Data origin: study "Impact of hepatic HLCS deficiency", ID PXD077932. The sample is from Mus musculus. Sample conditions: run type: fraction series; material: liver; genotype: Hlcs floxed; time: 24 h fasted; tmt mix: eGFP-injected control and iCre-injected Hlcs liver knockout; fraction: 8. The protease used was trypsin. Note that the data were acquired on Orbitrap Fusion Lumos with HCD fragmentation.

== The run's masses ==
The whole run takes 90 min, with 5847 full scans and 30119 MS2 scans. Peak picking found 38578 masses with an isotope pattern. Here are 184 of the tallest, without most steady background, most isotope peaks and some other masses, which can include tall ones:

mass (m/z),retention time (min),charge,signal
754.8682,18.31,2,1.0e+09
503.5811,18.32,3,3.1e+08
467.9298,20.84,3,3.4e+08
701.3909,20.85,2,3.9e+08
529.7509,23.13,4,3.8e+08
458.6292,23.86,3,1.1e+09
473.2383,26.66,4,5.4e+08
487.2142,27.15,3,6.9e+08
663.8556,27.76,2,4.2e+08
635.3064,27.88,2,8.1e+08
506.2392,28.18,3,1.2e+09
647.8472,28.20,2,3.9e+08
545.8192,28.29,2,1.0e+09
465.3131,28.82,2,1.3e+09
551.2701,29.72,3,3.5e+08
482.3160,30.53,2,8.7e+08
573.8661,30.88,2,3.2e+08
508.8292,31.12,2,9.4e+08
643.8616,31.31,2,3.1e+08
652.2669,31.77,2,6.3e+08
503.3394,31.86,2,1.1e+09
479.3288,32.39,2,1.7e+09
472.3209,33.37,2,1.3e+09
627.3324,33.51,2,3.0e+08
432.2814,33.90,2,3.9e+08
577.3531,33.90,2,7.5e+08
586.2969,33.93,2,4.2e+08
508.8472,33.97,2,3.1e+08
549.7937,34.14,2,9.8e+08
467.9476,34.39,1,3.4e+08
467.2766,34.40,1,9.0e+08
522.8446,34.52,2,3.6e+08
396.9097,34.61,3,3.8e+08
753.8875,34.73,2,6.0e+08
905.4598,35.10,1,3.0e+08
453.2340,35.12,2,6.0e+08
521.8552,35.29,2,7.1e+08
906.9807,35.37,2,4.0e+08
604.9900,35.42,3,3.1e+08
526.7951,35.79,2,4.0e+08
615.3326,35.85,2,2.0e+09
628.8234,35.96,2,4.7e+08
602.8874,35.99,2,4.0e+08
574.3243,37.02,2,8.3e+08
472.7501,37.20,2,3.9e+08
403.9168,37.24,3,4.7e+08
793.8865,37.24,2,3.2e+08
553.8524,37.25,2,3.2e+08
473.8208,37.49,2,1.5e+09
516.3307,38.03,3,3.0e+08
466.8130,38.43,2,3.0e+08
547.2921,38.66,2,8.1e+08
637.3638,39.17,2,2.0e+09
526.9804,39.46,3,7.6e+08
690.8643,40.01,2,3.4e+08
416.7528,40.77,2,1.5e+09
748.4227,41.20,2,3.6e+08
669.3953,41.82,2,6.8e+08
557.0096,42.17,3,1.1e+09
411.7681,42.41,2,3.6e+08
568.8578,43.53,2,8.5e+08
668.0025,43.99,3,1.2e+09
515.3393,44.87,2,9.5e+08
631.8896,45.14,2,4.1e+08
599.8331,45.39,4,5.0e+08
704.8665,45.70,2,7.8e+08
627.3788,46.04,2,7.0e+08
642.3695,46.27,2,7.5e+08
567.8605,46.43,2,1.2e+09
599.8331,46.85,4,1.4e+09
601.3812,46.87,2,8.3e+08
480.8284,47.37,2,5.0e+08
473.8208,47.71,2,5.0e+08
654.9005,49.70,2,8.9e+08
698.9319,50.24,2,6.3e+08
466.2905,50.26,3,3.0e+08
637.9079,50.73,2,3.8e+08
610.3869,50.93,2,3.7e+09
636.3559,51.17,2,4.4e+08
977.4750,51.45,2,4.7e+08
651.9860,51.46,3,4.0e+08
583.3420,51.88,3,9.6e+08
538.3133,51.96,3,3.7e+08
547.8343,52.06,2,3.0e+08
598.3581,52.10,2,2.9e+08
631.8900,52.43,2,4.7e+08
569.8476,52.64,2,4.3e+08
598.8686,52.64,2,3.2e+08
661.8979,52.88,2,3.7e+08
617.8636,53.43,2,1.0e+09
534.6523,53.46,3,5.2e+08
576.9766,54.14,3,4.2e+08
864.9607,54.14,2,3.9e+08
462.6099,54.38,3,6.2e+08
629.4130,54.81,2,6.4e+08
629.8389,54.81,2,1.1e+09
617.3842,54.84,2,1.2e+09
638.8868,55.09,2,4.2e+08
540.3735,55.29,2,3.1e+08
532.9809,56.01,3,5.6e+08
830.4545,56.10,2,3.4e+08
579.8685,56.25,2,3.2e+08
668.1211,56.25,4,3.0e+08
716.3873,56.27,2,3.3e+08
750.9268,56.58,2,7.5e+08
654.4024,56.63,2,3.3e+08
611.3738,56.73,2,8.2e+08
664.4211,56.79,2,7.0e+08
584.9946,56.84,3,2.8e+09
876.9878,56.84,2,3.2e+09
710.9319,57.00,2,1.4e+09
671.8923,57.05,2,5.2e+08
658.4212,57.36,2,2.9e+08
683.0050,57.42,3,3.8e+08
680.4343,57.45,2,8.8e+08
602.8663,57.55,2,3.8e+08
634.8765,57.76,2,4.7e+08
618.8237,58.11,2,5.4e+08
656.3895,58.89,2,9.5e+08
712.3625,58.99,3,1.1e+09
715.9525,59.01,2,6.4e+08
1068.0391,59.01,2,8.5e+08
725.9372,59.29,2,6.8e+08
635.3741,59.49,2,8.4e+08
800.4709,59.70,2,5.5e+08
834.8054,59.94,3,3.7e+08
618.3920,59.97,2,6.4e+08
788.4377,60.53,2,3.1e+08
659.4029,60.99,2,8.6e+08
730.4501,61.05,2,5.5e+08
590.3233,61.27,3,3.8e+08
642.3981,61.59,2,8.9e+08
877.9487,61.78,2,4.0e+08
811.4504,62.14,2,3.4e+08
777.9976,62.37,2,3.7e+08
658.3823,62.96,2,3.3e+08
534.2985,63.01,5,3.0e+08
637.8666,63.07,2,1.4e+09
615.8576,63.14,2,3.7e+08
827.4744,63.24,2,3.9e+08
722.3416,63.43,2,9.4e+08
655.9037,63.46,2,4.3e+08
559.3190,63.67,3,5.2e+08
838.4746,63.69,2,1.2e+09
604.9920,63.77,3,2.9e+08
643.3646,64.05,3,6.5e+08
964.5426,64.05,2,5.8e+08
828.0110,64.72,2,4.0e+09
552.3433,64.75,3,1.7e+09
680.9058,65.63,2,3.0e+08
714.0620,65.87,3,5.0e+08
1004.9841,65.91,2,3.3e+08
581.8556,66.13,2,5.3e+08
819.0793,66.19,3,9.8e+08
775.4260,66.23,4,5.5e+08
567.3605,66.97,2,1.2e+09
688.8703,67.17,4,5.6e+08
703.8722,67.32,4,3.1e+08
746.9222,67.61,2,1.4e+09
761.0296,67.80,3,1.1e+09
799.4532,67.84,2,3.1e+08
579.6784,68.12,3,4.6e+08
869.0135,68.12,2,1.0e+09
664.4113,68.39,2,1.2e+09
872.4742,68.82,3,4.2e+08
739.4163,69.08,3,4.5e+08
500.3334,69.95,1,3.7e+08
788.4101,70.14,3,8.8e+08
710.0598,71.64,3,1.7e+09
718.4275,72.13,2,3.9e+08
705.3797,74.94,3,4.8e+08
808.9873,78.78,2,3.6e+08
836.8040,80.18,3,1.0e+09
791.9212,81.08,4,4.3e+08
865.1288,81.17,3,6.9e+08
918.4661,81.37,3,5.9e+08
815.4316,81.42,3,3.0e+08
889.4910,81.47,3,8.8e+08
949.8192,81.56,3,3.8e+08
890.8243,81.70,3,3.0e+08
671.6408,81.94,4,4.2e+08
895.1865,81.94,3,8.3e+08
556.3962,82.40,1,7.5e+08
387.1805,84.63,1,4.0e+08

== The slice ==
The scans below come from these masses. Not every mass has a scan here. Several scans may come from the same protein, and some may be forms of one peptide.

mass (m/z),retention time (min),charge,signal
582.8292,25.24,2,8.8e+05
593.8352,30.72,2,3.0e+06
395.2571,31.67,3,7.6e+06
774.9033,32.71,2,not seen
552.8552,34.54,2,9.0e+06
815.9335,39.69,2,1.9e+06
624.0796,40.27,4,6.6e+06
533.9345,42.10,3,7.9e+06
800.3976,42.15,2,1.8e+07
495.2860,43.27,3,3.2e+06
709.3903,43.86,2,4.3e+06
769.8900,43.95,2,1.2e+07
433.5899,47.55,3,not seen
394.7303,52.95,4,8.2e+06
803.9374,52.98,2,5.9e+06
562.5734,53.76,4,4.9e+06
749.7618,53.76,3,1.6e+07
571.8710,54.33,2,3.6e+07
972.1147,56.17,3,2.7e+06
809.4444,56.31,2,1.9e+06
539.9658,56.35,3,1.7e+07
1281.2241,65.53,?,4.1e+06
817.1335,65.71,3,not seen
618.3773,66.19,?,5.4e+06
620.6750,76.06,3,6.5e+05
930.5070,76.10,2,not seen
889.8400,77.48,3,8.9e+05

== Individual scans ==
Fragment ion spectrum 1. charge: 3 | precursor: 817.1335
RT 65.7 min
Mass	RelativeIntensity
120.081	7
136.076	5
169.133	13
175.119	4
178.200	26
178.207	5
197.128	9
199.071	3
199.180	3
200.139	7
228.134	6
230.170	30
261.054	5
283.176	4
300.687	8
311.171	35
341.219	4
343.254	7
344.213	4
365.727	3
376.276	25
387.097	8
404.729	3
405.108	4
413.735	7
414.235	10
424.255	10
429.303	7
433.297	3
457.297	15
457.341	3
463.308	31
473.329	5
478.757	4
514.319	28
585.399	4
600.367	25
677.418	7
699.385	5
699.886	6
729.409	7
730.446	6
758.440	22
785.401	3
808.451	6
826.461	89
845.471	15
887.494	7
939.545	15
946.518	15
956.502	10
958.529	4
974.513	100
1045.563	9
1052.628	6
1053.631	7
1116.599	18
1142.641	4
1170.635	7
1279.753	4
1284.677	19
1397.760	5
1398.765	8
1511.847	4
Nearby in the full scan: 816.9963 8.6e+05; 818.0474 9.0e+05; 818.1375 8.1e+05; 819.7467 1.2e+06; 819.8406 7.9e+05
Putative IDs:
* (tmt)-GGIGPFSEPVNIIIPEHSK(tmt)	near certain, 99%
From: Tyrosine-protein kinase Mer (Mertk, Q60805)
Peak identities:
120.081 immonium F
169.133 int(PV-CO)
197.128 int(PV)
200.139 int(NI-CO)
228.134 int(NI)
230.170 intact tag
300.687 y3++
311.171 int(PVN)
341.219 int(NII)
344.213 b2
376.276 y1
404.729 y5-H2O++
413.735 y5++
424.255 int(PVNI)
429.303 a3
457.297 b3
463.308 y2
514.319 b4
600.367 y3
729.409 y4
730.446 a6
758.440 b6
808.451 y5-H2O
826.461 y5
845.471 b7
939.545 y6
946.518 a8
956.502 b8-H2O
974.513 b8
1052.628 y7
1053.631 y7 isotope
1142.641 a10
1170.635 b10
1279.753 y9
1284.677 b11
1397.760 b12
1398.765 b12 isotope

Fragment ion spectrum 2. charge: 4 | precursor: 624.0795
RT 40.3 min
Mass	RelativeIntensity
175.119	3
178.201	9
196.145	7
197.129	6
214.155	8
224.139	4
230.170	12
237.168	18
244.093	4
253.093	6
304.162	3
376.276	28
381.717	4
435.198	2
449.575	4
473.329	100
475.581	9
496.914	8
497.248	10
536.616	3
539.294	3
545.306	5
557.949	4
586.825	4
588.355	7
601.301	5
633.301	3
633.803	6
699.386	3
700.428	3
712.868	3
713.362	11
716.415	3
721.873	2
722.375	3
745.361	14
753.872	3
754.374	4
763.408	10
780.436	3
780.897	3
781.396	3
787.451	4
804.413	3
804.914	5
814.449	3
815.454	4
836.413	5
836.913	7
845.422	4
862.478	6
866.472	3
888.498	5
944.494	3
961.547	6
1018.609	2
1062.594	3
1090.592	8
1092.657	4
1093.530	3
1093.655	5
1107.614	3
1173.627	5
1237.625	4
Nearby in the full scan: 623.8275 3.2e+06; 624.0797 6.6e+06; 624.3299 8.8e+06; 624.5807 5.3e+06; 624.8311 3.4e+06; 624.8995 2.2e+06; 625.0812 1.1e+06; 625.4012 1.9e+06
Putative IDs:
* QLVARPDVVEM(ox)HDVTAQDPK(tmt)	very likely, 90%
From: Splicing factor 3B subunit 2 (Sf3b2, Q3UJB0)
Peak identities:
214.155 a2
224.139 b2-H2O
230.170 intact tag
237.168 y2++
244.093 int(QD)
253.093 int(HD)
376.276 y1
381.717 b7-H2O++
473.329 y2
545.306 b10-H2O++
588.355 y3
699.386 y4-NH3
716.415 y4
745.361 b13-NH3++
753.872 b13++
754.374 b13++ isotope
763.408 b7-NH3
780.436 b7
787.451 y5
845.422 b15-NH3++
862.478 b8-NH3
888.498 y6
961.547 b9-NH3
1090.592 b10-NH3
1107.614 b10
1237.625 b11-NH3

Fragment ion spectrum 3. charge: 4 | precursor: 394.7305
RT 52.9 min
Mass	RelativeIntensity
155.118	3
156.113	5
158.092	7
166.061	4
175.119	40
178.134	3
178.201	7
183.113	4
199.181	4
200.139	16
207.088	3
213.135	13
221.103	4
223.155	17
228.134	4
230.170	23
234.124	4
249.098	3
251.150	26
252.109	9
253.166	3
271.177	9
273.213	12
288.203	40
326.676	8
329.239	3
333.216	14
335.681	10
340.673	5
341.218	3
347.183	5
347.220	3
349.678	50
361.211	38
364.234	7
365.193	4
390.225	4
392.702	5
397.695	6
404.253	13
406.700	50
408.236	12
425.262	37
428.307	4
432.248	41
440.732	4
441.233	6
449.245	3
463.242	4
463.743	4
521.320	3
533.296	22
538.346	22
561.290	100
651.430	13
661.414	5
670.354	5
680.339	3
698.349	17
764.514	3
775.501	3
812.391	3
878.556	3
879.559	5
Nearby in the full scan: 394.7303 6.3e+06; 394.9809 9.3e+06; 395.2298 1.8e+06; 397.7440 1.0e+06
Putative IDs:
* (tmt)-MAEHNLLLHLR	near certain, 99%
From: Endoribonuclease LACTB2 (Lactb2, Q99KR3)
Peak identities:
158.092 y1-NH3
175.119 y1
200.139 int(NL-CO)
213.135 y3++
223.155 int(LH-CO)
228.134 int(NL)
230.170 intact tag
251.150 int(LH)
252.109 int(HN)
271.177 y2-NH3
288.203 y2
333.216 a1
340.673 b4-H2O++
341.218 int(NLL)
349.678 b4++
361.211 b1
364.234 int(LLH)
365.193 int(HNL)
390.225 p-H2O++++
397.695 b5-H2O++
404.253 a2
406.700 b5++
408.236 y3-NH3
425.262 y3
432.248 b2
463.242 b6++
463.743 b6++ isotope
521.320 y4-NH3
533.296 a3
538.346 y4
561.290 b3
651.430 y5
670.354 a4
680.339 b4-H2O
698.349 b4
764.514 y6
812.391 b5
878.556 y7

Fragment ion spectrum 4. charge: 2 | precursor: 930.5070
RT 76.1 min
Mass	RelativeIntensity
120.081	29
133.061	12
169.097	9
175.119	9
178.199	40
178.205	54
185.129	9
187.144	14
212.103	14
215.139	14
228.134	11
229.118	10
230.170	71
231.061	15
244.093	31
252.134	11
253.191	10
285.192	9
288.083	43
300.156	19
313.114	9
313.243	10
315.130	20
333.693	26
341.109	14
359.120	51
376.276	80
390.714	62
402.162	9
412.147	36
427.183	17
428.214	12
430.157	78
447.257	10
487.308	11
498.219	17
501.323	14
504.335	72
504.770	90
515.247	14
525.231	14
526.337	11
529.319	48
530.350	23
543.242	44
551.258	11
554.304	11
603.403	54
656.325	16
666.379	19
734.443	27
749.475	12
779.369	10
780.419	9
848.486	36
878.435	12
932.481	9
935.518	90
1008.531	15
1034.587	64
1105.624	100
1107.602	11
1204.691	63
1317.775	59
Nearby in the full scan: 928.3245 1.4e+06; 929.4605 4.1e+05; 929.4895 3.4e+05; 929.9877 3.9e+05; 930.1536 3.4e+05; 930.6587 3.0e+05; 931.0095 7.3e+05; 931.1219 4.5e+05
Putative IDs:
* DDGAAILVAVSNMVQK(tmt)	near certain, 99%
From: NADH-ubiquinone oxidoreductase 75 kDa subunit, mitochondrial (Ndufs1, Q91VD9)
Peak identities:
185.129 int(AI)
228.134 int(VQ)
230.170 intact tag
231.061 b2
244.093 int(DGA)
288.083 b3
315.130 int(DGAA)
341.109 b4-H2O
359.120 b4
376.276 y1
402.162 a5
412.147 b5-H2O
430.157 b5
487.308 y2-NH3
504.335 y2
515.247 a6
525.231 b6-H2O
543.242 b6
603.403 y3
656.325 b7
734.443 y4
848.486 y5
935.518 y6
1034.587 y7
1105.624 y8
1204.691 y9
1317.775 y10

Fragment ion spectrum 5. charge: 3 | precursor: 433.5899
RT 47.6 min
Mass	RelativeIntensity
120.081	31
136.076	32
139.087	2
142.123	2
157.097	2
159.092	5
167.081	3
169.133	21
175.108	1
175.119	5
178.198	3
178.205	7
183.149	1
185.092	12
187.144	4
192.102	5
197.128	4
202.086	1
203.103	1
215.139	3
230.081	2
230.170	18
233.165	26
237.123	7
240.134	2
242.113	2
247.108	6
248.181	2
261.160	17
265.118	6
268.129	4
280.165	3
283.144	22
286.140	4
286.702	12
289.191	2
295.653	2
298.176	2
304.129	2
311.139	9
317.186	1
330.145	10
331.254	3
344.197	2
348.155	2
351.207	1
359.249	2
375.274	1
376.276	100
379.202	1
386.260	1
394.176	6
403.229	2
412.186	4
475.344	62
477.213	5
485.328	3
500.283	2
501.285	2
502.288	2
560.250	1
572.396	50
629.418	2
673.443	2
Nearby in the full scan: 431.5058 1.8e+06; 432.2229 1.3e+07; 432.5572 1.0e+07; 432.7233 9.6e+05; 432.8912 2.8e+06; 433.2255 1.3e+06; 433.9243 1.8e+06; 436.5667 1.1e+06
Putative IDs:
* IFYTTTPVK(tmt)	very likely, 95%
From: Endoribonuclease LACTB2 (Lactb2, Q99KR3)
Peak identities:
120.081 immonium F
136.076 immonium Y
169.133 int(PV-CO)
175.108 int(TT-CO)
185.092 int(TT-H2O)
197.128 int(PV)
203.103 int(TT)
230.170 intact tag
233.165 a2
237.123 int(YT-CO)
247.108 int(YT-H2O)
261.160 b2
265.118 int(YT)
280.165 int(TPV-H2O)
283.144 int(FY-CO)
286.702 y3++
298.176 int(TPV)
311.139 int(FY)
359.249 y1-NH3
376.276 y1
394.176 int(FYT-H2O)
412.186 int(FYT)
475.344 y2
572.396 y3
673.443 y4

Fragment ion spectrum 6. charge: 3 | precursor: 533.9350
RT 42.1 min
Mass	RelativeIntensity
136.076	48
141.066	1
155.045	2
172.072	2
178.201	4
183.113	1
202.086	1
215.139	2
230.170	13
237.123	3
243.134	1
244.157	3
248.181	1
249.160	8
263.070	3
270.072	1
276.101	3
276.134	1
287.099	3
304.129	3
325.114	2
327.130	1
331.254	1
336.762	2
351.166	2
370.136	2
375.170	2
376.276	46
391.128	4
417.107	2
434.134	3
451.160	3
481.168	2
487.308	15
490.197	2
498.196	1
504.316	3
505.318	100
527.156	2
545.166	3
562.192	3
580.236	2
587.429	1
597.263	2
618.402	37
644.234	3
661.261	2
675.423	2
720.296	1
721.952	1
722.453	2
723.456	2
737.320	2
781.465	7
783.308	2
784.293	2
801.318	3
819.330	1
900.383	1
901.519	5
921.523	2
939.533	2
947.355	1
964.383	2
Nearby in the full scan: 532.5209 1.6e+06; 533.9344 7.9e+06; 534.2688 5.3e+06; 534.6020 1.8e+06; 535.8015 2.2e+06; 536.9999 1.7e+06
Putative IDs:
* GNDM(ox)QVGTYIEK(tmt)	near certain, 99%
From: NADH-ubiquinone oxidoreductase 75 kDa subunit, mitochondrial (Ndufs1, Q91VD9)
Peak identities:
136.076 immonium Y
155.045 b2-NH3
172.072 b2
215.139 int(IE-CO)
230.170 intact tag
243.134 int(IE)
244.157 y2-H2O++
263.070 int(DM(ox))
270.072 b3-NH3
276.101 int(M(ox)Q)
287.099 b3
370.136 b4-CH4SO
375.170 int(M(ox)QV)
376.276 y1
391.128 int(DM(ox)Q)
417.107 b4-NH3
434.134 b4
487.308 y2-H2O
490.197 int(DM(ox)QV)
498.196 b5-CH4SO
505.318 y2
545.166 b5-NH3
562.192 b5
597.263 b6-CH4SO
618.402 y3
644.234 b6-NH3
661.261 b6
781.465 y4
801.318 b8-H2O
819.330 b8
921.523 y6-H2O
939.533 y6
964.383 b9-H2O

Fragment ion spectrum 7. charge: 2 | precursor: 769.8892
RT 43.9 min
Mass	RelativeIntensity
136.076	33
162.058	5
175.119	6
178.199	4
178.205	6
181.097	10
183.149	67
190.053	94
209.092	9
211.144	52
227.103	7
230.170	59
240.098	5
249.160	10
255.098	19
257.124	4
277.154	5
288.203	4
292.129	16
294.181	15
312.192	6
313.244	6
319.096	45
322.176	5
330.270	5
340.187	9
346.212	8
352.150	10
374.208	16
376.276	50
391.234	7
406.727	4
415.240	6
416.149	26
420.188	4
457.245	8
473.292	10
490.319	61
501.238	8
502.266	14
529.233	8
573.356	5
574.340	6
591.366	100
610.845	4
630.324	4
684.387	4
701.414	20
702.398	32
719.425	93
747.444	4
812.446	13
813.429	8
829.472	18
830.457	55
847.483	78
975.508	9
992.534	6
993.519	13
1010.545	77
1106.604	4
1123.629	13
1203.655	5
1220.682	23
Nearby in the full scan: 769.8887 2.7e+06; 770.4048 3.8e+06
Putative IDs:
* (ac)-M(ox)EPLYQQTNK(tmt)	near certain, 99%
From: Golgi SNAP receptor complex member 2 (Gosr2, O35166)
Peak identities:
136.076 immonium Y
162.058 a1
183.149 int(PL-CO)
190.053 b1
209.092 int(EP-H2O)
211.144 int(PL)
227.103 int(EP)
230.170 intact tag
249.160 int(LY-CO)
255.098 b2-CH4SO
257.124 int(QQ)
277.154 int(LY)
292.129 int(YQ)
319.096 b2
322.176 int(EPL-H2O)
340.187 int(EPL)
352.150 b3-CH4SO
374.208 int(PLY)
376.276 y1
415.240 y5-H2O++
416.149 b3
420.188 int(YQQ)
473.292 y2-NH3
490.319 y2
501.238 a4
502.266 int(PLYQ)
529.233 b4
573.356 y3-H2O
574.340 y3-NH3
591.366 y3
610.845 y8++
630.324 int(PLYQQ)
701.414 y4-H2O
702.398 y4-NH3
719.425 y4
829.472 y5-H2O
830.457 y5-NH3
847.483 y5
992.534 y6-H2O
993.519 y6-NH3
1010.545 y6
1106.604 y7-NH3
1123.629 y7
1203.655 y8-NH3
1220.682 y8

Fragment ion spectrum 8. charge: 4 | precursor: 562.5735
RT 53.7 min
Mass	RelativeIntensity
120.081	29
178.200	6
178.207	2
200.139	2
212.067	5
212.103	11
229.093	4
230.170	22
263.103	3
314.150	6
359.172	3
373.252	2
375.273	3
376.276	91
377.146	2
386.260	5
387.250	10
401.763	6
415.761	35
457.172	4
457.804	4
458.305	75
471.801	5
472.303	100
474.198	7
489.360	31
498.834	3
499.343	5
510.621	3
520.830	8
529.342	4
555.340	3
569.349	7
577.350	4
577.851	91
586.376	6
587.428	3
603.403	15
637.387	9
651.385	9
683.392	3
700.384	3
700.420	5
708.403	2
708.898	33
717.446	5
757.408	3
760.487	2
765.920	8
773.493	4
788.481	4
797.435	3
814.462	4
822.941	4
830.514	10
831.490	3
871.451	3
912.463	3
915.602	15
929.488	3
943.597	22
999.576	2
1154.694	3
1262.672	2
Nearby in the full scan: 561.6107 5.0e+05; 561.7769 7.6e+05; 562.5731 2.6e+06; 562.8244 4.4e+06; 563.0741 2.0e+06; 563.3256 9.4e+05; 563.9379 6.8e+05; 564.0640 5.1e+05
Putative IDs:
* (tmt)-K(tmt)GEGLPNFDNNNIK(tmt)	near certain, 99%
From: DnaJ homolog subfamily B member 11 (Dnajb11, Q99KV1)
Peak identities:
120.081 immonium F
212.103 int(PN)
229.093 int(NN)
230.170 intact tag
263.103 int(FD)
359.172 int(PNF)
376.276 y1
377.146 int(NFD)
387.250 b3++
415.761 b4++
472.303 b5++
474.198 int(PNFD)
489.360 y2
520.830 b6++
577.851 b7++
586.376 y3-NH3
587.428 b1
603.403 y3
651.385 b8++
700.384 b9-NH3++
700.420 y4-NH3
708.898 b9++
717.446 y4
757.408 b10-NH3++
765.920 b10++
773.493 b3
814.462 y5-NH3
822.941 b11++
830.514 b4
831.490 y5
871.451 b12-NH3++
915.602 a5
929.488 y6-NH3
943.597 b5
1154.694 b7

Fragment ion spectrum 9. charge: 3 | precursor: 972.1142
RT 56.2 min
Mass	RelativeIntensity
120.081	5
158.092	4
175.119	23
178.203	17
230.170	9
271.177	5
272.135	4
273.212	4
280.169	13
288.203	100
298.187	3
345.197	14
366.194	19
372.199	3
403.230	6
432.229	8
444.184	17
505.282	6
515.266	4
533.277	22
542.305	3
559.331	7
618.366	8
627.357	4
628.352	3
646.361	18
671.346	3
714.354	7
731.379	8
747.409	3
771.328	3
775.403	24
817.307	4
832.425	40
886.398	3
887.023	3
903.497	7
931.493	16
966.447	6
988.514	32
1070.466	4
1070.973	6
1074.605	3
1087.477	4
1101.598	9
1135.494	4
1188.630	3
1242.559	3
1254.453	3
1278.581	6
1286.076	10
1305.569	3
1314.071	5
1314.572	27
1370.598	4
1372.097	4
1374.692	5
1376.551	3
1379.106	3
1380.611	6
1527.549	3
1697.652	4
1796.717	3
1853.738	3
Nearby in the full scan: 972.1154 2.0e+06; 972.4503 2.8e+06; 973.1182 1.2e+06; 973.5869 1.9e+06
Putative IDs:
* (tmt)-DSTIEGVGISGEFC(cam)ENSGDGDRDIR	near certain, 99%
From: Complement component C8 alpha chain (C8a, Q8K182)
Peak identities:
120.081 immonium F
158.092 y1-NH3
175.119 y1
230.170 intact tag
271.177 y2-NH3
272.135 int(DR)
280.169 y4++
288.203 y2
345.197 b1
366.194 y6++
403.230 y3
432.229 b2
444.184 int(DGDR)
505.282 a3
515.266 b3-H2O
533.277 b3
542.305 y4-NH3
559.331 y4
618.366 a4
628.352 b4-H2O
646.361 b4
714.354 y6-NH3
731.379 y6
747.409 a5
775.403 b5
832.425 b6
886.398 y8-NH3
903.497 a7
931.493 b7
966.447 p-NH3+++
988.514 b8
1070.466 y20++
1070.973 y20++ isotope
1087.477 y10-NH3
1101.598 b9
1188.630 b10
1305.569 b23-NH3++
1314.071 b23++
1374.692 b12
1376.551 y12-NH3
1796.717 y16-NH3

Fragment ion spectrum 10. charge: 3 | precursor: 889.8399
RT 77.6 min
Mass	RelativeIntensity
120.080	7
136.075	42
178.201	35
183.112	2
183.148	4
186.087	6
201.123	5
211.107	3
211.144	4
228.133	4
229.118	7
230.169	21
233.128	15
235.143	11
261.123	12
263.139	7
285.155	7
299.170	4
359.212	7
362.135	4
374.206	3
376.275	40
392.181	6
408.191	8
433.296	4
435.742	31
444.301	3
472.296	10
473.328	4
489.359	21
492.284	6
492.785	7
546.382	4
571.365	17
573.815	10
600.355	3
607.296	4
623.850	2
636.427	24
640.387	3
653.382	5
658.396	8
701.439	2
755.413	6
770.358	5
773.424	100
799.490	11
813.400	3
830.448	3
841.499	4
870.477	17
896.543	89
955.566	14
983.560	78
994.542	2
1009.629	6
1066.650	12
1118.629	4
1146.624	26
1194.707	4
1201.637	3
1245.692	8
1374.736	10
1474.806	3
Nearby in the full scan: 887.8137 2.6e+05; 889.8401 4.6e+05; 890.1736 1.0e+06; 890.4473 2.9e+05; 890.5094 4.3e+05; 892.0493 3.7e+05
Putative IDs:
* (tmt)-EIVSDPIYVEVQGLPYFIK(tmt)	near certain, 99%
From: Tyrosine-protein kinase Mer (Mertk, Q60805)
Peak identities:
120.080 immonium F
136.075 immonium Y
183.148 int(PI-CO)
186.087 int(QG)
201.123 int(VE-CO)
211.107 int(VE-H2O)
211.144 int(PI)
228.133 int(VQ)
229.118 int(VE)
230.169 intact tag
233.128 int(PY-CO)
235.143 int(YV-CO)
261.123 int(PY)
263.139 int(YV)
285.155 int(VQG)
299.170 int(QGL)
359.212 b1
374.206 int(PIY)
376.275 y1
392.181 int(YVE)
408.191 int(PYF)
444.301 a2
472.296 b2
489.359 y2
571.365 b3
636.427 y3
640.387 b4-H2O
658.396 b4
755.413 b5-H2O
773.424 b5
799.490 y4
870.477 b6
896.543 y5
955.566 a7
983.560 b7
1009.629 y6
1066.650 y7
1118.629 a8
1146.624 b8
1194.707 y8
1245.692 b9
1374.736 b10

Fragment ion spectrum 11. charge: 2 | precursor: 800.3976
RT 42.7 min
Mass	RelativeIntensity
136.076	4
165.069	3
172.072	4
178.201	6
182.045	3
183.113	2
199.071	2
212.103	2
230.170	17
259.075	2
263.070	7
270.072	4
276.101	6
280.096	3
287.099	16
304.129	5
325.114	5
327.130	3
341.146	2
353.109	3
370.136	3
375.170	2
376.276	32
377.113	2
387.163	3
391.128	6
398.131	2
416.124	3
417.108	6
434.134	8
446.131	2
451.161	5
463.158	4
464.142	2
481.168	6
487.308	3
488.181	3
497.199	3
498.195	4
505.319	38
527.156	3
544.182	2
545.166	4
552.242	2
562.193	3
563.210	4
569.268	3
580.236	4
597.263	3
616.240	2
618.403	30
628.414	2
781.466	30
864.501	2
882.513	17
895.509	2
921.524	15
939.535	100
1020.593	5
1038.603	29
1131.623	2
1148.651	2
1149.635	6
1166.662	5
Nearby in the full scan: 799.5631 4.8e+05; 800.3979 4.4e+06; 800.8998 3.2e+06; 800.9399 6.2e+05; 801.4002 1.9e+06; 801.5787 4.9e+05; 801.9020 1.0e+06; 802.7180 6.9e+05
The same neutral mass as scan 6, at another charge. Shared peaks include that scan's b3, b4, b5, y1, y2, y3, y4 and y6.
Putative IDs:
* GNDM(ox)QVGTYIEK(tmt)	near certain, 99%
From: NADH-ubiquinone oxidoreductase 75 kDa subunit, mitochondrial (Ndufs1, Q91VD9)
Peak identities:
136.076 immonium Y
172.072 b2
230.170 intact tag
263.070 int(DM(ox))
270.072 b3-NH3
276.101 int(M(ox)Q)
287.099 b3
370.136 b4-CH4SO
375.170 int(M(ox)QV)
376.276 y1
377.113 int(NDM(ox))
391.128 int(DM(ox)Q)
416.124 b4-H2O
417.108 b4-NH3
434.134 b4
487.308 y2-H2O
498.195 b5-CH4SO
505.319 y2
544.182 b5-H2O
545.166 b5-NH3
562.193 b5
597.263 b6-CH4SO
618.403 y3
781.466 y4
864.501 y5-H2O
882.513 y5
921.524 y6-H2O
939.535 y6
1020.593 y7-H2O
1038.603 y7
1148.651 y8-H2O
1149.635 y8-NH3
1166.662 y8

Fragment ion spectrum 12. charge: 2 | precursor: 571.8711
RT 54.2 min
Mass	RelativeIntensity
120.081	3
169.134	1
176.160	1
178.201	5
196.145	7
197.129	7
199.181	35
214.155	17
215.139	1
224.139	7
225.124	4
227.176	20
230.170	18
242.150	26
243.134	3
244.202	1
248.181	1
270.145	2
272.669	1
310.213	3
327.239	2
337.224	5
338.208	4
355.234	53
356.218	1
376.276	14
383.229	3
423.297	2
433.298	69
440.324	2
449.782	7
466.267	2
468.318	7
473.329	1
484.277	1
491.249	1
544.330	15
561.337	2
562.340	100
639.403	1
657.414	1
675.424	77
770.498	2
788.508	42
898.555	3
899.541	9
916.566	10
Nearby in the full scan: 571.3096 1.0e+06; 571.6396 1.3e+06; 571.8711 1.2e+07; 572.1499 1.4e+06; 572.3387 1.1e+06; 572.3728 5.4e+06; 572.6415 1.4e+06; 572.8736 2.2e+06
Putative IDs:
* IIQLIEGK(tmt)	near certain, 99%
From: 3'(2'),5'-bisphosphate nucleotidase 1 (Bpnt1, Q9Z0S1)
Peak identities:
199.181 a2
214.155 int(IQ-CO)
215.139 int(IE-CO)
225.124 int(IE-H2O)
227.176 b2
230.170 intact tag
242.150 int(IQ)
243.134 int(IE)
327.239 a3
337.224 b3-H2O
338.208 b3-NH3
355.234 b3
356.218 int(LIE)
376.276 y1
433.298 y2
440.324 a4
449.782 y6-H2O++
468.318 b4
484.277 int(QLIE)
544.330 y3-H2O
562.340 y3
657.414 y4-H2O
675.424 y4
770.498 y5-H2O
788.508 y5
898.555 y6-H2O
899.541 y6-NH3
916.566 y6

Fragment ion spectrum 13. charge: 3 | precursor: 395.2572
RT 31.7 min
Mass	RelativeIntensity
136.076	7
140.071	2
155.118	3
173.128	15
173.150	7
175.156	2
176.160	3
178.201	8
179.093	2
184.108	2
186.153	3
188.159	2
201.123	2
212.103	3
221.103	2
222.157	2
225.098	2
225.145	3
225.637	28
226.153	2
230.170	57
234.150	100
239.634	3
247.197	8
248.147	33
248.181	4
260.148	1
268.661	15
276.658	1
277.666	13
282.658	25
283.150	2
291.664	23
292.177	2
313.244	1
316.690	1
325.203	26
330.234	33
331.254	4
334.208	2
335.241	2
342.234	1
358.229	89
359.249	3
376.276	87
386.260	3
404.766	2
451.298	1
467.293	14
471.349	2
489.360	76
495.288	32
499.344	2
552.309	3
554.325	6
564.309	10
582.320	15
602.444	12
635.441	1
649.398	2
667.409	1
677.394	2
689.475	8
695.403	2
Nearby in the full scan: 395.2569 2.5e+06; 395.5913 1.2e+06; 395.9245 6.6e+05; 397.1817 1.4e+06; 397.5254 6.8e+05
Putative IDs:
* (tmt)-AGHSLIK(tmt)	near certain, 98%
From: Unconventional myosin-Ib (Myo1b, P46735)
Peak identities:
173.128 int(SL-CO)
201.123 int(SL)
225.098 int(HS)
230.170 intact tag
248.147 b3++
282.658 b4-H2O++
291.664 b4++
330.234 a2
358.229 b2
359.249 y1-NH3
376.276 y1
404.766 y5-H2O++
467.293 a3
471.349 y2-H2O
489.360 y2
495.288 b3
554.325 a4
564.309 b4-H2O
582.320 b4
602.444 y3
667.409 a5
677.394 b5-H2O
689.475 y4
695.403 b5

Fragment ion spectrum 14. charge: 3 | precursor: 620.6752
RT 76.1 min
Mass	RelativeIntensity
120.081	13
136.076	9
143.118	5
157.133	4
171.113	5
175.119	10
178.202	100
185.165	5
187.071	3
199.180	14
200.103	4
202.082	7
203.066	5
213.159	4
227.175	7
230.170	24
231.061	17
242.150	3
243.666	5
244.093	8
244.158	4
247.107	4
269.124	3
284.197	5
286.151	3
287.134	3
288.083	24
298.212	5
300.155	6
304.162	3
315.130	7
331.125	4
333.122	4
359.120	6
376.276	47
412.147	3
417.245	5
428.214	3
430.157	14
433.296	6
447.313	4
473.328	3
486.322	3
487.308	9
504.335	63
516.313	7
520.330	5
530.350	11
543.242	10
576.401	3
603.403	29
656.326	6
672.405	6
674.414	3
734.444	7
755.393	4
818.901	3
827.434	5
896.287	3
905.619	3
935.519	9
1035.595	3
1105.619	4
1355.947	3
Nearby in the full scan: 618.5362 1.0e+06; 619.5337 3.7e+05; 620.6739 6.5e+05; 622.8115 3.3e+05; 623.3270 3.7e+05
Same neutral mass as scan 4, in a different charge state and at about the same time. Shared peaks include that scan's b6, b7, y1, y2, y3, y4, y6 and y8.
Putative IDs:
* DDGAAILVAVSNMVQK(tmt)	near certain, 99%
From: NADH-ubiquinone oxidoreductase 75 kDa subunit, mitochondrial (Ndufs1, Q91VD9)
Peak identities:
143.118 int(VA-CO)
171.113 int(VA)
185.165 int(LV-CO)
199.180 int(IL-CO)
200.103 int(GAA)
202.082 int(SN)
203.066 a2
213.159 int(LV)
227.175 int(IL)
230.170 intact tag
231.061 b2
244.093 int(DGA)
244.158 y2-NH3++
284.197 int(LVA)
288.083 b3
298.212 int(AIL)
315.130 int(DGAA)
331.125 a4
333.122 int(SNM)
359.120 b4
376.276 y1
412.147 b5-H2O
430.157 b5
486.322 y2-H2O
487.308 y2-NH3
504.335 y2
543.242 b6
603.403 y3
656.326 b7
734.444 y4
755.393 b8
935.519 y6
1105.619 y8

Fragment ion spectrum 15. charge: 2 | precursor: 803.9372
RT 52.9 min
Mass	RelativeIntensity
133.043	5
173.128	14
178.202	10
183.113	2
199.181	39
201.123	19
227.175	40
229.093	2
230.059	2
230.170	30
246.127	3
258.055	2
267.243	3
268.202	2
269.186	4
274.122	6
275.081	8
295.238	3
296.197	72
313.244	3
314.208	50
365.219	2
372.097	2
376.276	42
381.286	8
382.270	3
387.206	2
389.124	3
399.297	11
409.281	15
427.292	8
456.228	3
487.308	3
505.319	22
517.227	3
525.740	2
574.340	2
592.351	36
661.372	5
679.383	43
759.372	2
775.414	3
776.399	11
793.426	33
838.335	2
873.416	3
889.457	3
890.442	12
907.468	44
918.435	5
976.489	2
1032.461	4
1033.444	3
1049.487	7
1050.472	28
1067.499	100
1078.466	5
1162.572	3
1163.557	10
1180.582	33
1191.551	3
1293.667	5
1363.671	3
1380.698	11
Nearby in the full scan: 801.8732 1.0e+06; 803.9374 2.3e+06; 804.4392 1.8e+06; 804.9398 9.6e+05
Putative IDs:
* SLLLGTDM(ox)AANQK(tmt)	toss-up, 55%
* other	toss-up, 45%
From: Pyridine nucleotide-disulfide oxidoreductase domain-containing protein 2 (Pyroxd2, Q3U4I7), if the peptide is right
Peak identities:
173.128 a2
183.113 b2-H2O
201.123 b2
230.170 intact tag
296.197 b3-H2O
314.208 b3
376.276 y1
399.297 a4
409.281 b4-H2O
427.292 b4
487.308 y2-NH3
1162.572 y9-H2O
1163.557 y9-NH3
1180.582 y9
1293.667 y10

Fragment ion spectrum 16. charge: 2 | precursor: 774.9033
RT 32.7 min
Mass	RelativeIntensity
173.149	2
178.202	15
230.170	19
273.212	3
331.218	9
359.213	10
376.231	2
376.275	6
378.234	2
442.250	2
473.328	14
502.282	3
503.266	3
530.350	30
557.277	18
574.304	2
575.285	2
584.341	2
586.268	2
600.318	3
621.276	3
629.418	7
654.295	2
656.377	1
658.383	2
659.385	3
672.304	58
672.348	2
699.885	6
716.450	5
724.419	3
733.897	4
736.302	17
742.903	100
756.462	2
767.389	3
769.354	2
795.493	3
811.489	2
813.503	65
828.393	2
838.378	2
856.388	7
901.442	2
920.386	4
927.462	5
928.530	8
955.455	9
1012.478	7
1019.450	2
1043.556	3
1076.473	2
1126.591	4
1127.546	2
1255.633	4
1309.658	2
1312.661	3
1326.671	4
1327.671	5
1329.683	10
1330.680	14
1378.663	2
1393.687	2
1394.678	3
Putative IDs:
* (tmt)-EM(ox)DDPSVGPK(tmt)	near certain, 99%
From: Splicing factor 3B subunit 2 (Sf3b2, Q3UJB0)
Peak identities:
230.170 intact tag
331.218 a1
359.213 b1
376.275 y1
442.250 b2-CH4SO
473.328 y2
530.350 y3
557.277 b3-CH4SO
621.276 b3
629.418 y4
672.304 b4-CH4SO
716.450 y5
736.302 b4
742.903 p-CH4SO++
769.354 b5-CH4SO
795.493 y6-H2O
813.503 y6
856.388 b6-CH4SO
920.386 b6
928.530 y7
955.455 b7-CH4SO
1012.478 b8-CH4SO
1019.450 b7
1043.556 y8
1076.473 b8
1126.591 y9-CH4SO

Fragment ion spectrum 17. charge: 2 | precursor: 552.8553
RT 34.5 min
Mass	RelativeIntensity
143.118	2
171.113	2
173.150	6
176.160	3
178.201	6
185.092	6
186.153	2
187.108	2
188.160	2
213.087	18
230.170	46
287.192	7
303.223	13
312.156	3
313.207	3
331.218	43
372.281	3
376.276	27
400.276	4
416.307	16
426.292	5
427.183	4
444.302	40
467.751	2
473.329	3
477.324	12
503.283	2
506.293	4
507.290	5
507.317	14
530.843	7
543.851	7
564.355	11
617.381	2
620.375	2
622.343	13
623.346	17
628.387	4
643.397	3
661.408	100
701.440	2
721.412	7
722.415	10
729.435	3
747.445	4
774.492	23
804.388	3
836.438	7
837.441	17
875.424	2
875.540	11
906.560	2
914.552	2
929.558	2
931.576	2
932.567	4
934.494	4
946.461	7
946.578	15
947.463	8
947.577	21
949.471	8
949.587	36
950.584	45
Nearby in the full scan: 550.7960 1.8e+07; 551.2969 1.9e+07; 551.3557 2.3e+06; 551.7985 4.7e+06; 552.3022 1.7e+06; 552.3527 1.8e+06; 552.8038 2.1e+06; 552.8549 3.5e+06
Putative IDs: unidentified

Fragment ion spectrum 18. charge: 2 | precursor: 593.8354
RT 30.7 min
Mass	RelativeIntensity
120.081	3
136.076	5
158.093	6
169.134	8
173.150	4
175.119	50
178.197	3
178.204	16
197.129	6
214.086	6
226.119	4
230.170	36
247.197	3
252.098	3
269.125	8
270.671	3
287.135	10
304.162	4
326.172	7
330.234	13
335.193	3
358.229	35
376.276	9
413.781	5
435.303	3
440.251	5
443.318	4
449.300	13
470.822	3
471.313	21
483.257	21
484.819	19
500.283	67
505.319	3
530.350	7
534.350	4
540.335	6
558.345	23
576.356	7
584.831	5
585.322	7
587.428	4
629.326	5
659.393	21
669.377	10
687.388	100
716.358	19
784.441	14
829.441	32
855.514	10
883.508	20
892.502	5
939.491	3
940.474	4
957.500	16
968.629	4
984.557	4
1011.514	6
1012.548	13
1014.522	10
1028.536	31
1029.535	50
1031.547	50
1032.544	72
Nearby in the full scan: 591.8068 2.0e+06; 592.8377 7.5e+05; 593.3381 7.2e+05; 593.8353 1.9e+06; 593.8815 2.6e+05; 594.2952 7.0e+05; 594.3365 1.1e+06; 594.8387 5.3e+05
Putative IDs:
* (tmt)-QLSEPVER	near certain, 99%
From: La-related protein 4B (Larp4b, Q6A0A2)
Peak identities:
158.093 y1-NH3
169.134 int(PV-CO)
175.119 y1
197.129 int(PV)
230.170 intact tag
287.135 y2-NH3
304.162 y2
326.172 int(EPV)
330.234 a1
358.229 b1
443.318 a2
471.313 b2
483.257 y4-NH3
500.283 y4
530.350 a3
540.335 b3-H2O
558.345 b3
584.831 p-H2O++
585.322 p-NH3++
629.326 y5
659.393 a4
669.377 b4-H2O
687.388 b4
716.358 y6
784.441 b5
829.441 y7
855.514 a6
883.508 b6
984.557 a7
1012.548 b7

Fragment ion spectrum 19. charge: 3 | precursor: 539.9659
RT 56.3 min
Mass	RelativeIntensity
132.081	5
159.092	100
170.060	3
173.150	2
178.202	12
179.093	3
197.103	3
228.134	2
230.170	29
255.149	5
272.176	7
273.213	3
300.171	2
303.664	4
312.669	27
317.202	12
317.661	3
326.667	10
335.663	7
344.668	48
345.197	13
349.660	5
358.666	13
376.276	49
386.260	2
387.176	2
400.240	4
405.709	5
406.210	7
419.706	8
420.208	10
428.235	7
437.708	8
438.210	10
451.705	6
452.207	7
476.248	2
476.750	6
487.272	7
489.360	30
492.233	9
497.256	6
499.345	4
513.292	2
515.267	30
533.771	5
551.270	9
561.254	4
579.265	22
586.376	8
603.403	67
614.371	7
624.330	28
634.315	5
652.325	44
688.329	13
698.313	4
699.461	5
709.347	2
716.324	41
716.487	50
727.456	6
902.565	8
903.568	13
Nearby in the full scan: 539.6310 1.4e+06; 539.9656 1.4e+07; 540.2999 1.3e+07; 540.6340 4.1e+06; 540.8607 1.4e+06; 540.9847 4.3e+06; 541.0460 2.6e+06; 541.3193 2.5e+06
Putative IDs:
* (tmt)-DM(ox)SHWLNLK(tmt)	near certain, 99%
From: UDP-glucuronosyltransferase 2A3 (Ugt2a3, Q8BWQ1)
Peak identities:
159.092 immonium W
228.134 int(LN)
230.170 intact tag
272.176 int(WL-CO)
300.171 int(WL)
317.202 a1
345.197 b1
349.660 b4-H2O++
358.666 b4++
376.276 y1
428.235 b2-CH4SO
451.705 b5++
452.207 b5++ isotope
489.360 y2
492.233 b2
515.267 b3-CH4SO
551.270 a3
561.254 b3-H2O
579.265 b3
586.376 y3-NH3
603.403 y3
652.325 b4-CH4SO
688.329 a4
698.313 b4-H2O
699.461 y4-NH3
716.324 b4
716.487 y4
902.565 y5

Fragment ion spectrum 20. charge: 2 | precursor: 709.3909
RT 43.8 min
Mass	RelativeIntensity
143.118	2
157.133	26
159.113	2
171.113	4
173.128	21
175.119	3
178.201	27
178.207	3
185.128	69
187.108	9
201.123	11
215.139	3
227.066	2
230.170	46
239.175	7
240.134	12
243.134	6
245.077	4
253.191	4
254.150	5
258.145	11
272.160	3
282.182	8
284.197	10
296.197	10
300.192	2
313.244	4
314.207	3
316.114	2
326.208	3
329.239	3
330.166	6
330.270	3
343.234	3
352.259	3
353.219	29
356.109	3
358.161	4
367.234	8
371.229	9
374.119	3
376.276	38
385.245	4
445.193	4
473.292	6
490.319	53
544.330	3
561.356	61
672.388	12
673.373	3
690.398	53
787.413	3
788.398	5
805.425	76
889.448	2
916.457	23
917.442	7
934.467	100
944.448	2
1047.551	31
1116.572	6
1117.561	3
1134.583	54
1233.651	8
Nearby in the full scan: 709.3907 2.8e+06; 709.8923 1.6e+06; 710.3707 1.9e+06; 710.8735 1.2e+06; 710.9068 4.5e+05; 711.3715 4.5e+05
Putative IDs:
* IAVSIEDEANK(tmt)	near certain, 99%
From: Constitutive coactivator of PPAR-gamma-like protein 1 (FAM120A, Q6A0A9)
Peak identities:
143.118 int(AV-CO)
157.133 a2
159.113 int(VS-CO)
171.113 int(AV)
173.128 int(SI-CO)
185.128 b2
187.108 int(VS)
201.123 int(SI)
215.139 int(IE-CO)
227.066 int(ED-H2O)
230.170 intact tag
240.134 int(AVS-H2O)
243.134 int(IE)
245.077 int(ED)
258.145 int(AVS)
282.182 int(VSI-H2O)
284.197 b3
300.192 int(VSI)
316.114 int(DEA)
330.166 int(SIE)
343.234 a4
353.219 b4-H2O
356.109 int(EDE-H2O)
358.161 int(IED)
371.229 b4
374.119 int(EDE)
376.276 y1
445.193 int(SIED)
473.292 y2-NH3
490.319 y2
544.330 y3-NH3
561.356 y3
672.388 y4-H2O
673.373 y4-NH3
690.398 y4
787.413 y5-H2O
788.398 y5-NH3
805.425 y5
916.457 y6-H2O
917.442 y6-NH3
934.467 y6
1047.551 y7
1116.572 y8-H2O
1117.561 y8-NH3
1134.583 y8
1233.651 y9

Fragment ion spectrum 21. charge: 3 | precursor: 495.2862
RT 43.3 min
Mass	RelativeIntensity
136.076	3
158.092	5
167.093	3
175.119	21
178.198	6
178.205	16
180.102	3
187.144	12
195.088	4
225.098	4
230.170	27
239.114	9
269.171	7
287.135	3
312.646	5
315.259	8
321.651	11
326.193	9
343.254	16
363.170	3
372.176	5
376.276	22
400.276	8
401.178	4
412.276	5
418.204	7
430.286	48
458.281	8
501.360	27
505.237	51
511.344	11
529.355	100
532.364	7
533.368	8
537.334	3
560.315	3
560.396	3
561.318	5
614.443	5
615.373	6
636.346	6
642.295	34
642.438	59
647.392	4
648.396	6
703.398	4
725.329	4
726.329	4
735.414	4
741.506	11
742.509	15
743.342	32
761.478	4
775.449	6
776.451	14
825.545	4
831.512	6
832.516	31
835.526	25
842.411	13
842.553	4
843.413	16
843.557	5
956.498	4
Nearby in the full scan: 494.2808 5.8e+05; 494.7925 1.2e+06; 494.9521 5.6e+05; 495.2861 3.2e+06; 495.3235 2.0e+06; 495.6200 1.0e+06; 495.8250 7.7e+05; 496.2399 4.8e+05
Putative IDs:
* (tmt)-LSVIVTHSNER	near certain, 99%
From: BAG family molecular chaperone regulator 1 (Bag1, Q60739)
Peak identities:
158.092 y1-NH3
175.119 y1
225.098 int(HS)
230.170 intact tag
239.114 int(TH)
287.135 y2-NH3
312.646 y5-H2O++
315.259 a1
321.651 y5++
343.254 b1
363.170 y6-H2O++
372.176 y6++
401.178 y3-NH3
412.276 b2-H2O
418.204 y3
430.286 b2
501.360 a3
505.237 y4
511.344 b3-H2O
529.355 b3
614.443 a4
642.295 y5
642.438 b4
725.329 y6-H2O
741.506 b5
743.342 y6
842.411 y7
842.553 b6

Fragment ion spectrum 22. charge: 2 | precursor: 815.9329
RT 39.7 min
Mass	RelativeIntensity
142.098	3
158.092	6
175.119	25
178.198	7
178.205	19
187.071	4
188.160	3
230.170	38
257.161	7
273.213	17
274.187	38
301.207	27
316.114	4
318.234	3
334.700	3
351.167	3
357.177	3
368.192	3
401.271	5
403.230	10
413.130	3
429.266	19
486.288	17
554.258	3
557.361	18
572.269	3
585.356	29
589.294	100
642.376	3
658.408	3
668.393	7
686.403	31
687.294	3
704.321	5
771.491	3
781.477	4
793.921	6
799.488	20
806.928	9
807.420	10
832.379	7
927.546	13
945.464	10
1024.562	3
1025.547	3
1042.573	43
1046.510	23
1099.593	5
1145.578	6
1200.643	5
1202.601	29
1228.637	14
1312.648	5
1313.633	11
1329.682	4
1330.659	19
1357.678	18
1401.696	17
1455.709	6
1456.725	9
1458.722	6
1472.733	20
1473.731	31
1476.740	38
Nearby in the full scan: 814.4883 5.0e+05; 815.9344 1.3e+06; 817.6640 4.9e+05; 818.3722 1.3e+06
Putative IDs:
* (tmt)-AQGVTLQDGEEVR	near certain, 99%
From: Pyridine nucleotide-disulfide oxidoreductase domain-containing protein 2 (Pyroxd2, Q3U4I7)
Peak identities:
158.092 y1-NH3
175.119 y1
187.071 int(GE)
230.170 intact tag
257.161 y2-NH3
273.213 a1
274.187 y2
301.207 b1
316.114 int(GEE)
357.177 int(LQD)
401.271 a2
403.230 y3
429.266 b2
486.288 b3
557.361 a4
572.269 y5-NH3
585.356 b4
589.294 y5
658.408 a5
668.393 b5-H2O
686.403 b5
687.294 y6-NH3
704.321 y6
771.491 a6
781.477 b6-H2O
799.488 b6
806.928 p-H2O++
807.420 p-NH3++
832.379 y7
927.546 b7
945.464 y8
1024.562 b8-H2O
1025.547 b8-NH3
1042.573 b8
1046.510 y9
1099.593 b9
1145.578 y10
1200.643 a10
1202.601 y11
1228.637 b10
1312.648 y12-H2O
1313.633 y12-NH3
1329.682 a11
1330.659 y12
1357.678 b11

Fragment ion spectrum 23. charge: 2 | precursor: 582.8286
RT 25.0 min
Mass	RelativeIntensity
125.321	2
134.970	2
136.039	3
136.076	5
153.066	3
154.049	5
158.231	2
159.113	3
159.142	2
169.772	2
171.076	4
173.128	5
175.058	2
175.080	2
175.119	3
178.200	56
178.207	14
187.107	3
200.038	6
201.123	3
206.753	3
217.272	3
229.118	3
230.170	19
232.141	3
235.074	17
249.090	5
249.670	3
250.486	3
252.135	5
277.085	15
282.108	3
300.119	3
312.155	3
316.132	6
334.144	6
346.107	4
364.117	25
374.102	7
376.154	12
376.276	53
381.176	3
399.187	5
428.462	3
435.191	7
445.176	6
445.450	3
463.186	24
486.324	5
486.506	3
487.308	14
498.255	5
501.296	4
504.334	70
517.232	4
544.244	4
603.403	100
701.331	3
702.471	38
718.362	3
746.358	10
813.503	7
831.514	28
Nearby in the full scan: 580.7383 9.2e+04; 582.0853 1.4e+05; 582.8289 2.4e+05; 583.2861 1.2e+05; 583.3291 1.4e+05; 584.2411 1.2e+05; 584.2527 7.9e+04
Putative IDs:
* VSM(ox)EVVQK(tmt)	near certain, 99%
From: Quinone oxidoreductase-like protein 1 (Cryzl1, Q921W4)
Peak identities:
159.113 a2
187.107 b2
201.123 int(EV-CO)
229.118 int(EV)
230.170 intact tag
235.074 int(SM(ox))
249.090 int(M(ox)E-CO)
277.085 int(M(ox)E)
316.132 b3-H2O
334.144 b3
346.107 int(SM(ox)E-H2O)
364.117 int(SM(ox)E)
376.154 int(M(ox)EV)
376.276 y1
399.187 b4-CH4SO
435.191 a4
445.176 b4-H2O
463.186 b4
486.324 y2-H2O
487.308 y2-NH3
498.255 b5-CH4SO
504.334 y2
544.244 b5-H2O
603.403 y3
702.471 y4
813.503 y5-H2O
831.514 y5

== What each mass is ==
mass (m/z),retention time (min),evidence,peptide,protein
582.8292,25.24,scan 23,VSM(ox)EVVQK(tmt),Cryzl1
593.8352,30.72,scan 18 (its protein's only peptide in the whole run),(tmt)-QLSEPVER,Larp4b (rests on one peptide)
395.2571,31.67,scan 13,(tmt)-AGHSLIK(tmt),Myo1b
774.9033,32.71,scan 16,(tmt)-EM(ox)DDPSVGPK(tmt),Sf3b2
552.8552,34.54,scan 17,unknown,-
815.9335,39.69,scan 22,(tmt)-AQGVTLQDGEEVR,Pyroxd2
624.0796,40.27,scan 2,QLVARPDVVEM(ox)HDVTAQDPK(tmt),Sf3b2
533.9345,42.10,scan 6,GNDM(ox)QVGTYIEK(tmt),Ndufs1
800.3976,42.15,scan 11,GNDM(ox)QVGTYIEK(tmt),Ndufs1
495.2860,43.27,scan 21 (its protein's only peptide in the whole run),(tmt)-LSVIVTHSNER,Bag1 (rests on one peptide)
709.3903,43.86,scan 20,IAVSIEDEANK(tmt),FAM120A
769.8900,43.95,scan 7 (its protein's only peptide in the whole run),(ac)-M(ox)EPLYQQTNK(tmt),Gosr2 (rests on one peptide)
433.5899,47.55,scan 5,IFYTTTPVK(tmt),Lactb2
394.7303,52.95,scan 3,(tmt)-MAEHNLLLHLR,Lactb2
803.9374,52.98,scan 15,SLLLGTDM(ox)AANQK(tmt) (uncertain),"Pyroxd2, if the peptide is right"
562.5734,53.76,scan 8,(tmt)-K(tmt)GEGLPNFDNNNIK(tmt),Dnajb11
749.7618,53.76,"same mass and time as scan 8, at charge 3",(tmt)-K(tmt)GEGLPNFDNNNIK(tmt),Dnajb11
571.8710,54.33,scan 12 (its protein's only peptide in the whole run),IIQLIEGK(tmt),Bpnt1 (rests on one peptide)
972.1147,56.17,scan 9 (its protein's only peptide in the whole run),(tmt)-DSTIEGVGISGEFC(cam)ENSGDGDRDIR,C8a (rests on one peptide)
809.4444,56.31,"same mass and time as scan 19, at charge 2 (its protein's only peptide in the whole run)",(tmt)-DM(ox)SHWLNLK(tmt),Ugt2a3 (rests on one peptide)
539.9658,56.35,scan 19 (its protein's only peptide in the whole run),(tmt)-DM(ox)SHWLNLK(tmt),Ugt2a3 (rests on one peptide)
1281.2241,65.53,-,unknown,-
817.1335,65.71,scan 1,(tmt)-GGIGPFSEPVNIIIPEHSK(tmt),Mertk
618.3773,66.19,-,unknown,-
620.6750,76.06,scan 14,DDGAAILVAVSNMVQK(tmt),Ndufs1
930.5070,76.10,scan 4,DDGAAILVAVSNMVQK(tmt),Ndufs1
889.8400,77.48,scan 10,(tmt)-EIVSDPIYVEVQGLPYFIK(tmt),Mertk

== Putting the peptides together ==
- Scans 1 and 10: 2 peptides of Tyrosine-protein kinase Mer (Mertk, Q60805). These scans cover residues 178-196 and 462-480 of its 994 residues.
- Scans 2 and 16: 2 peptides of Splicing factor 3B subunit 2 (Sf3b2, Q3UJB0). These scans cover residues 242-251 and 450-469 of its 878 residues.
- Scans 3 and 5: 2 peptides of Endoribonuclease LACTB2 (Lactb2, Q99KR3). These scans cover residues 256-266 and 274-282 of its 288 residues.
- Scans 4, 6, 11 and 14: 2 peptides of NADH-ubiquinone oxidoreductase 75 kDa subunit, mitochondrial (Ndufs1, Q91VD9). These scans cover residues 201-212 and 484-499 of its 727 residues.